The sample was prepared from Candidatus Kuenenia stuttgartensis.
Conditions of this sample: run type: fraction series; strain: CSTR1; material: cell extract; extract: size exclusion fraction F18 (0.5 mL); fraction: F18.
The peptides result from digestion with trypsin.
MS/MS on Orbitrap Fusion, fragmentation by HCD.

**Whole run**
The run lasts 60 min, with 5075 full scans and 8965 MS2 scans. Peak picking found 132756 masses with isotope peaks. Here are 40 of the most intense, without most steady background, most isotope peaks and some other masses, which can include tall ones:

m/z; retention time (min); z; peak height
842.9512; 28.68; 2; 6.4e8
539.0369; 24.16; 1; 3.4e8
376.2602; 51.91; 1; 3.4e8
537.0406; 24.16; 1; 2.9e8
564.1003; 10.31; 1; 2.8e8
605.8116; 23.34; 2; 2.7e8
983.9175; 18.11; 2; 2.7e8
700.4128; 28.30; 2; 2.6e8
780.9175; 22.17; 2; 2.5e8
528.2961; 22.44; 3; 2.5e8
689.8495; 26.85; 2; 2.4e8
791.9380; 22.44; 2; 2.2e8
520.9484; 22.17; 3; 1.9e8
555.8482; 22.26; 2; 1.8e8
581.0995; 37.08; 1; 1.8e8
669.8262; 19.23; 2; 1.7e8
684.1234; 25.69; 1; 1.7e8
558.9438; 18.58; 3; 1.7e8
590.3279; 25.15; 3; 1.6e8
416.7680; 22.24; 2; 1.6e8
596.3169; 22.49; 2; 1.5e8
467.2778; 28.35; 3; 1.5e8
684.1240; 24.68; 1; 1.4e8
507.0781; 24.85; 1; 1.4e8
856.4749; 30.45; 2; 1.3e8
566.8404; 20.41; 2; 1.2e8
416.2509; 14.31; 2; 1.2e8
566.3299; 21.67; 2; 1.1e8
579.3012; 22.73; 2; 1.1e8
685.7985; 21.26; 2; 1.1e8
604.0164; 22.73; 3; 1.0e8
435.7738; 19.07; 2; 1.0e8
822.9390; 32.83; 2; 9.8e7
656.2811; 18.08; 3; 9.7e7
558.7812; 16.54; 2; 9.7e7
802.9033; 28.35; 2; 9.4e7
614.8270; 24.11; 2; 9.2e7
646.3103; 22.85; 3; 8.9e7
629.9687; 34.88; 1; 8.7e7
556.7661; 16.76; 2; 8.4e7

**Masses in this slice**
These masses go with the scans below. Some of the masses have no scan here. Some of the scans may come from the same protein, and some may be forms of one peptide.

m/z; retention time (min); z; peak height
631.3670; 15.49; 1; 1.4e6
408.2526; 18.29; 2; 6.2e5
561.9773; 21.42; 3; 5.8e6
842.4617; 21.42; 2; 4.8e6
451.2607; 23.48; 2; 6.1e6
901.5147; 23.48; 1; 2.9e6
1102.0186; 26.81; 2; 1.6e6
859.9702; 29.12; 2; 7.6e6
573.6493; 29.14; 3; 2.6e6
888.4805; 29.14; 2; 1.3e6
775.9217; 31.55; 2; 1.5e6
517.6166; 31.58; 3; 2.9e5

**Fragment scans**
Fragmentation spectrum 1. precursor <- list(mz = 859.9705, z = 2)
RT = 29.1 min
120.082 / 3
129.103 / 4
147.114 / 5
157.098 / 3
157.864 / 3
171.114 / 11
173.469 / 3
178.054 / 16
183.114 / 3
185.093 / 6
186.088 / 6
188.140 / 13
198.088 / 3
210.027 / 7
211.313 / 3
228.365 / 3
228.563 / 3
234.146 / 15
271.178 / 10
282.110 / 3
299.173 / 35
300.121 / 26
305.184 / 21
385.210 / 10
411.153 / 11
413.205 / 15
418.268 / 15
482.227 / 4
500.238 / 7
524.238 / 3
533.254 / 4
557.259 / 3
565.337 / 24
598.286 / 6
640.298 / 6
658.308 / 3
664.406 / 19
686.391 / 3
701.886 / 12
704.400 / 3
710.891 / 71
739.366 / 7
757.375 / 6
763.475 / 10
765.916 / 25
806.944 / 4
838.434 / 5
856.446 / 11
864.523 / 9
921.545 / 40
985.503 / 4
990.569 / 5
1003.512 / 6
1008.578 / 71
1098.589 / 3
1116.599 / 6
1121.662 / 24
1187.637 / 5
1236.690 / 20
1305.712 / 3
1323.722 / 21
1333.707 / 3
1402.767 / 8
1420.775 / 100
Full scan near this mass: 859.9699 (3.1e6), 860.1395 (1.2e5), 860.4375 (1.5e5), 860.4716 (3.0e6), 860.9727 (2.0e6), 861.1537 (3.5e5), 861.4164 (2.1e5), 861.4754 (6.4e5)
Peak annotations:
120.082 → imm F
129.103 → y1-H2O
147.114 → y1
157.098 → internal PS-CO
171.114 → b2
185.093 → internal PS
186.088 → internal GQ
234.146 → y2
271.178 → a3
282.110 → internal PSD-H2O
299.173 → b3
300.121 → internal PSD
305.184 → y3
413.205 → internal PSDL
418.268 → y4
500.238 → internal PSDLS
557.259 → internal PSDLSG
565.337 → y5
598.286 → b6
664.406 → y6
701.886 → y14-H2O++
710.891 → y14++
763.475 → y7
765.916 → y15-H2O++
864.523 → y8
921.545 → y9
990.569 → y10-H2O
1008.578 → y10
1121.662 → y11
1236.690 → y12
1305.712 → y13-H2O
1323.722 → y13
1402.767 → y14-H2O
1420.775 → y14
Matches:
1. IGQPSDLSGTVVFLASK 99%
Protein: 3-oxoacyl-[acyl-carrier-protein] reductase FabG (fabG, Q1PVP3, Kuenenia stuttgartiensis)

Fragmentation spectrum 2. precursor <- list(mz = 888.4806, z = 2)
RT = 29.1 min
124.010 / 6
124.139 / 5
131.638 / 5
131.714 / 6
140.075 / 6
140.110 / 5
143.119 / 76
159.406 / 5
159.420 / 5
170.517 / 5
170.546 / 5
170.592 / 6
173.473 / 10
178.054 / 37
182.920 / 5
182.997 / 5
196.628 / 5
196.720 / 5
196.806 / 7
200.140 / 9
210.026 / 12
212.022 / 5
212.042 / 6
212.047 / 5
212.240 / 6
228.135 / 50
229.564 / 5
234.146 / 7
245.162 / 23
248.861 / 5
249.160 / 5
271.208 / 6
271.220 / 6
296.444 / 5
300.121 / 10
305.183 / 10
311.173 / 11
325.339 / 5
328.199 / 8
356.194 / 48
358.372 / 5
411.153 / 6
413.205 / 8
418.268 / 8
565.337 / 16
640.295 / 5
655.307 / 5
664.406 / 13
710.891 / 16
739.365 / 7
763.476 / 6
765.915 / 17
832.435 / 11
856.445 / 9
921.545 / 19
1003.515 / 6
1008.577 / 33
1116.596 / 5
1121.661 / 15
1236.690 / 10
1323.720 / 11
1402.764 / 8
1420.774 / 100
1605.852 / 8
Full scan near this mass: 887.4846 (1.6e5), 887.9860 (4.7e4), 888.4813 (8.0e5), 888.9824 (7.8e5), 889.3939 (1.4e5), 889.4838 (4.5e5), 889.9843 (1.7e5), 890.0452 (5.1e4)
Compared with scan 1, this peptide measures about 57.02 Da heavier. Shared peaks include that scan's y7, y9, y10, y11, y12, y13, y14 and y14++. Shifted by that mass: scan 1's b2 to 228.135, b3 to 356.194, b6 to 655.307.
Peak annotations:
143.119 → a1
200.140 → a2
228.135 → b2
234.146 → y2
300.121 → internal PSD
305.183 → y3
328.199 → a3
356.194 → b3
413.205 → internal PSDL
418.268 → y4
565.337 → y5
655.307 → b6
664.406 → y6
710.891 → y14++
763.476 → y7
765.915 → y15-H2O++
921.545 → y9
1008.577 → y10
1121.661 → y11
1236.690 → y12
1323.720 → y13
1402.764 → y14-H2O
1420.774 → y14
1605.852 → y16
Matches:
1. [+57.0215]-IGQPSDLSGTVVFLASK 90%
Protein: 3-oxoacyl-[acyl-carrier-protein] reductase FabG (fabG, Q1PVP3, Kuenenia stuttgartiensis)

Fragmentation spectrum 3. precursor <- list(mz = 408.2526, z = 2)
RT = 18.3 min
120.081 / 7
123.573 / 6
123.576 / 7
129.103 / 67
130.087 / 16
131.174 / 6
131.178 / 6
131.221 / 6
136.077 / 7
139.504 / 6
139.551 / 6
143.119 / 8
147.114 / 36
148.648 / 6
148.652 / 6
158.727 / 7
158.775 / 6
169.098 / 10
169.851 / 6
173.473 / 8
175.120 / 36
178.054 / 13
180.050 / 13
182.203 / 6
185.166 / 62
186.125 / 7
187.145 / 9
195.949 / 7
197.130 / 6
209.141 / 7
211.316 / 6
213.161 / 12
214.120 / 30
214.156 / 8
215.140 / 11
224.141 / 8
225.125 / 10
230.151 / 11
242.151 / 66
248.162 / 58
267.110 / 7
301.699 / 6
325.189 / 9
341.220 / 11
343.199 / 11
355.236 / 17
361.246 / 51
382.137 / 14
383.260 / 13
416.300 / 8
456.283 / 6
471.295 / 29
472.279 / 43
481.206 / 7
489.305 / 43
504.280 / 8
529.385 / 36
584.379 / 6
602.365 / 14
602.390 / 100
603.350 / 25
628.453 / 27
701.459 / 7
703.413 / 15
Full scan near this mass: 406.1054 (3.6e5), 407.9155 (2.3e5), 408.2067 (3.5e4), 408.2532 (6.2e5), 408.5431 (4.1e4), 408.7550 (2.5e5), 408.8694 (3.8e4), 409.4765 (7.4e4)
Peak annotations:
129.103 → y1-H2O
130.087 → y1-NH3
147.114 → y1
186.125 → a3
214.120 → b3
230.151 → y2-H2O
248.162 → y2
301.699 → y5++
325.189 → internal QLT-H2O
341.220 → internal VIQ
343.199 → internal QLT
355.236 → internal IQL
361.246 → y3
456.283 → internal IQLT
471.295 → y4-H2O
472.279 → y4-NH3
489.305 → y4
584.379 → y5-H2O
602.390 → y5
701.459 → y6
Matches:
1. GGVIQLTK 99%
Protein: 3-oxoacyl-[acyl-carrier-protein] reductase FabG (fabG, Q1PVP3, Kuenenia stuttgartiensis)

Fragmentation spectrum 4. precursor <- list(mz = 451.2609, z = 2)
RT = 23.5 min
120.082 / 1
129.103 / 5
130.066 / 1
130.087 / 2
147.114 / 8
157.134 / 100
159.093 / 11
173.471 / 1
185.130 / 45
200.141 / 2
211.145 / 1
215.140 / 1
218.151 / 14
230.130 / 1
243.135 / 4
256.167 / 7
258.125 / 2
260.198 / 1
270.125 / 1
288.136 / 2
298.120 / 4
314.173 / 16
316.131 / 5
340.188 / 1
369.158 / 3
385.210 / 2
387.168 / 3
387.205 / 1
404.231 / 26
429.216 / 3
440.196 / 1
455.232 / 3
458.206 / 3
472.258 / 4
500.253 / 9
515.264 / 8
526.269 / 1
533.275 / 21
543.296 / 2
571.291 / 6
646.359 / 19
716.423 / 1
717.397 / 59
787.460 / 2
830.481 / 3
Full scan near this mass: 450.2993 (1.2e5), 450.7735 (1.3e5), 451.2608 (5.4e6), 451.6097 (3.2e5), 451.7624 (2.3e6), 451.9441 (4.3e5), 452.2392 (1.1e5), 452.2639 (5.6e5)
Peak annotations:
129.103 → y1-H2O
130.087 → y1-NH3
147.114 → y1
157.134 → a2
159.093 → imm W
185.130 → b2
200.141 → y2-H2O
215.140 → internal IE-CO
218.151 → y2
230.130 → internal WA-CO
243.135 → internal IE
256.167 → b3
258.125 → internal WA
288.136 → internal EW-CO
298.120 → internal EW-H2O
314.173 → internal AIE
316.131 → internal EW
369.158 → internal EWA-H2O
387.168 → internal EWA
387.205 → y3-NH3
404.231 → y3
429.216 → internal IEW
500.253 → internal AIEW
515.264 → y4-H2O
533.275 → y4
646.359 → y5
717.397 → y6
830.481 → y7
Matches:
1. ALAIEWAK 99%
Protein: 3-oxoacyl-[acyl-carrier-protein] reductase FabG (fabG, Q1PVP3, Kuenenia stuttgartiensis)

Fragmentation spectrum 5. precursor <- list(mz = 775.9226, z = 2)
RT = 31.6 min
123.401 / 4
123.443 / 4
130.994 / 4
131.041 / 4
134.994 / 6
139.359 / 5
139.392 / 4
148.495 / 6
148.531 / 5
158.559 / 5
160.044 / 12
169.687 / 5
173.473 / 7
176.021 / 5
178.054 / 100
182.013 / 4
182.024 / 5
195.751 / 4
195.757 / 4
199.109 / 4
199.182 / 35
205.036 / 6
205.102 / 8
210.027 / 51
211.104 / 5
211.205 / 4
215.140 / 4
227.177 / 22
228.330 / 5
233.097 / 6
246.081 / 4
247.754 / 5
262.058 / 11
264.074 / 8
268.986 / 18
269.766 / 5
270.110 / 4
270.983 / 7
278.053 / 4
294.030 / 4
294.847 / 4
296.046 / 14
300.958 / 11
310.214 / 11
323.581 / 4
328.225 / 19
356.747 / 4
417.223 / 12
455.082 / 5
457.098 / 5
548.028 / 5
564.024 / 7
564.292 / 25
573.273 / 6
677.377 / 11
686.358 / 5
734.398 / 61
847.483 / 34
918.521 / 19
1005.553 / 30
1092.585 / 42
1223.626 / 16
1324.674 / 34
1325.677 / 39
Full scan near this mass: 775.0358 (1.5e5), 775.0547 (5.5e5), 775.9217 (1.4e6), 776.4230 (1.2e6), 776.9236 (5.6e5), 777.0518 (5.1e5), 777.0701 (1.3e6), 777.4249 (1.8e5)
Peak annotations:
199.182 → a2
205.102 → internal TM-CO
215.140 → internal IT
227.177 → b2
233.097 → internal TM
310.214 → b3-H2O
328.225 → b3
417.223 → y4
564.292 → y5
677.377 → y6
686.358 → b7-H2O
734.398 → y7
847.483 → y8
918.521 → y9
1005.553 → y10
1092.585 → y11
1223.626 → y12
1324.674 → y13
1325.677 → y13 isotope
Matches:
1. IITMSSALGIFGANR 99%
Protein: 3-oxoacyl-[acyl-carrier-protein] reductase FabG (fabG, Q1PVP3, Kuenenia stuttgartiensis)

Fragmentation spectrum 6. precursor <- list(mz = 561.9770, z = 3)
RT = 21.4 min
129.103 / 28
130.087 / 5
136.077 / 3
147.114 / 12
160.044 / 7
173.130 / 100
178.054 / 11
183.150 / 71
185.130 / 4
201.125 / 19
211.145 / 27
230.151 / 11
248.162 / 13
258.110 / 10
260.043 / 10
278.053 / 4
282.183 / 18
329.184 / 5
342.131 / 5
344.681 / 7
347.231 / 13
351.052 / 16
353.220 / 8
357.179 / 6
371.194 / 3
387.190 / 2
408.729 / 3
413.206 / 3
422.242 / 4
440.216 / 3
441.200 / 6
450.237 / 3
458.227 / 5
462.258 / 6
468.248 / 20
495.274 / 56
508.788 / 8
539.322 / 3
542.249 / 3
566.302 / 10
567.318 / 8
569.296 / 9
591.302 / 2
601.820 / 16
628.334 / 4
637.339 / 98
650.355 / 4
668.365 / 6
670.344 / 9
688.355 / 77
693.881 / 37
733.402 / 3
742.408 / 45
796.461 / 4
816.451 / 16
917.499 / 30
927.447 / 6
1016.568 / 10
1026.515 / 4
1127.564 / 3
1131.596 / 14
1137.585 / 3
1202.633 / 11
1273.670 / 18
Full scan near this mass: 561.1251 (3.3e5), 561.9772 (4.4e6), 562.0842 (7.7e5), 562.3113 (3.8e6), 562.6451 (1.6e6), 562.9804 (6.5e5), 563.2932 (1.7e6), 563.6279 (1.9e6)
Peak annotations:
129.103 → y1-H2O
130.087 → y1-NH3
147.114 → y1
173.130 → a2
183.150 → internal LP-CO
185.130 → internal IA
201.125 → b2
211.145 → internal LP
230.151 → y2-H2O
248.162 → y2
258.110 → internal AAD
282.183 → internal PIA
342.131 → internal PED
344.681 → y6++
347.231 → y3
353.220 → internal PIAA
357.179 → internal AADV
371.194 → internal IAAD
387.190 → internal ADVT
408.729 → y7++
441.200 → internal PEDV
462.258 → y4
468.248 → internal PIAAD
495.274 → y14+++
508.788 → y9++
542.249 → internal PEDVT
566.302 → y10++
567.318 → internal PIAADV
591.302 → y5
601.820 → y11++
628.334 → y12-H2O++
637.339 → y12++
650.355 → b7-H2O
668.365 → b7
670.344 → y6-H2O
688.355 → y6
693.881 → y13++
733.402 → y14-H2O++
742.408 → y14++
816.451 → y7
917.499 → y8
1016.568 → y9
1131.596 → y10
1202.633 → y11
1273.670 → y12
Matches:
1. SLPIAADVTKPEDVTK 99%
Protein: 3-oxoacyl-[acyl-carrier-protein] reductase FabG (fabG, Q1PVP3, Kuenenia stuttgartiensis)

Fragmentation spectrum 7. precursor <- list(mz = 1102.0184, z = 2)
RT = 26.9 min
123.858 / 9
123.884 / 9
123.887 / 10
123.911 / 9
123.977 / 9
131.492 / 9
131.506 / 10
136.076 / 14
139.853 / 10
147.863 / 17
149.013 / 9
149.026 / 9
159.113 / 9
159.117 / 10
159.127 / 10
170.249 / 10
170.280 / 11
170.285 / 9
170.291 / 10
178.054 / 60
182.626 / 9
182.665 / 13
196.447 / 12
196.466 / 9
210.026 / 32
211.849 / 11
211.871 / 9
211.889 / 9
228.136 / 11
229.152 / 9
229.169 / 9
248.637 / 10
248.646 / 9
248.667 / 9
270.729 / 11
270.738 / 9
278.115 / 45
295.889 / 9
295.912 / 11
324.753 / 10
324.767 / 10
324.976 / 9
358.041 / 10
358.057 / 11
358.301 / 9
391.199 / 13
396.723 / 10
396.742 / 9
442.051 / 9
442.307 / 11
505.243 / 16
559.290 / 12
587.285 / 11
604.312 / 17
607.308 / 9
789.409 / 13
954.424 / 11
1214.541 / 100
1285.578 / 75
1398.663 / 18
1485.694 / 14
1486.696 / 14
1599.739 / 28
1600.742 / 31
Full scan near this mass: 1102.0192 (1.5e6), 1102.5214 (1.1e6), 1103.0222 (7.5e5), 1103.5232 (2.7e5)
Peak annotations:
136.076 → imm Y
278.115 → b2
391.199 → b3
505.243 → b4
587.285 → b5-NH3
604.312 → b5
607.308 → y5
954.424 → y8
1214.541 → y10
1285.578 → y11
1398.663 → y12
1485.694 → y13
1486.696 → y13 isotope
1599.739 → y14
1600.742 → y14 isotope
Matches:
1. YNINVNSIAPYSMETETTR 99%
Protein: 3-oxoacyl-[acyl-carrier-protein] reductase FabG (fabG, Q1PVP3, Kuenenia stuttgartiensis)

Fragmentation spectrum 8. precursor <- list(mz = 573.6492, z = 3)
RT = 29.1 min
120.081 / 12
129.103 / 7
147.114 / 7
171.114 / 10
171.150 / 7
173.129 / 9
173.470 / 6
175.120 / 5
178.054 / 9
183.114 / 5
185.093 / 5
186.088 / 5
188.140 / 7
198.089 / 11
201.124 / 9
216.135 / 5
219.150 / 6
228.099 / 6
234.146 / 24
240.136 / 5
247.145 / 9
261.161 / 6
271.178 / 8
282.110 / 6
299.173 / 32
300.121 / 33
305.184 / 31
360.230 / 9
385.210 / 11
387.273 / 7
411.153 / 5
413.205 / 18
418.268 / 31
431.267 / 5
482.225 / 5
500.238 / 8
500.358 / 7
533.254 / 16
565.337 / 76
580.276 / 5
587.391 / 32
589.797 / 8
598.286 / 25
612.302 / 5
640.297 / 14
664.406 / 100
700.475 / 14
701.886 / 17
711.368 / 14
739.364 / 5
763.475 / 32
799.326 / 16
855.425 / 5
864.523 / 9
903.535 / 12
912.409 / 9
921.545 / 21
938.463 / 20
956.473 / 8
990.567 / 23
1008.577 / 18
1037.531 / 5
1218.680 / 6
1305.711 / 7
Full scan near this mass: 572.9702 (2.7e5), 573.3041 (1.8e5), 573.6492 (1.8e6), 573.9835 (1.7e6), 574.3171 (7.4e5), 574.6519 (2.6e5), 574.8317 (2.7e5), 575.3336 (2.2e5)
The same neutral mass as scan 1, in a different charge state and at about the same time. Recurring here: that scan's y3, y4, y5, y6, y7, y8, y9 and y10.
Peak annotations:
120.081 → imm F
129.103 → y1-H2O
147.114 → y1
171.114 → b2
185.093 → internal PS
186.088 → internal GQ
201.124 → y4-NH3++
216.135 → y2-H2O
219.150 → internal VF-CO
234.146 → y2
247.145 → internal VF
261.161 → internal FL
271.178 → a3
282.110 → internal PSD-H2O
299.173 → b3
300.121 → internal PSD
305.184 → y3
360.230 → internal VFL
413.205 → internal PSDL
418.268 → y4
431.267 → internal VFLA
500.238 → internal PSDLS
565.337 → y5
580.276 → b6-H2O
598.286 → b6
664.406 → y6
701.886 → y14-H2O++
711.368 → b7
763.475 → y7
855.425 → b9
864.523 → y8
903.535 → y9-H2O
921.545 → y9
938.463 → b10-H2O
956.473 → b10
990.567 → y10-H2O
1008.577 → y10
1037.531 → b11-H2O
1218.680 → y12-H2O
1305.711 → y13-H2O
Matches:
1. IGQPSDLSGTVVFLASK 99%
Protein: 3-oxoacyl-[acyl-carrier-protein] reductase FabG (fabG, Q1PVP3, Kuenenia stuttgartiensis)

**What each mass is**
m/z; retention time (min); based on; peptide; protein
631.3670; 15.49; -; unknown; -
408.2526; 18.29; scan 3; GGVIQLTK; fabG
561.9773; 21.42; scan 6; SLPIAADVTKPEDVTK; fabG
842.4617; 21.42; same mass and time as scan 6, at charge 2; SLPIAADVTKPEDVTK; fabG
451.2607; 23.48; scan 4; ALAIEWAK; fabG
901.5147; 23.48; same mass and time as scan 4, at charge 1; ALAIEWAK; fabG
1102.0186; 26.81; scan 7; YNINVNSIAPYSMETETTR; fabG
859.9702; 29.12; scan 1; IGQPSDLSGTVVFLASK; fabG
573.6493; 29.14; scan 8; IGQPSDLSGTVVFLASK; fabG
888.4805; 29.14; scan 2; [+57.0215]-IGQPSDLSGTVVFLASK; fabG
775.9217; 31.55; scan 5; IITMSSALGIFGANR; fabG
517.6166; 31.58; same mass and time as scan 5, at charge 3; IITMSSALGIFGANR; fabG

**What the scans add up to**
- Scans 1, 2, 3, 4, 5, 6, 7 and 8: 6 peptides of 3-oxoacyl-[acyl-carrier-protein] reductase FabG (fabG, Q1PVP3, Kuenenia stuttgartiensis). These scans cover residues 61-76, 141-155, 164-198 and 219-235 of its 254 residues.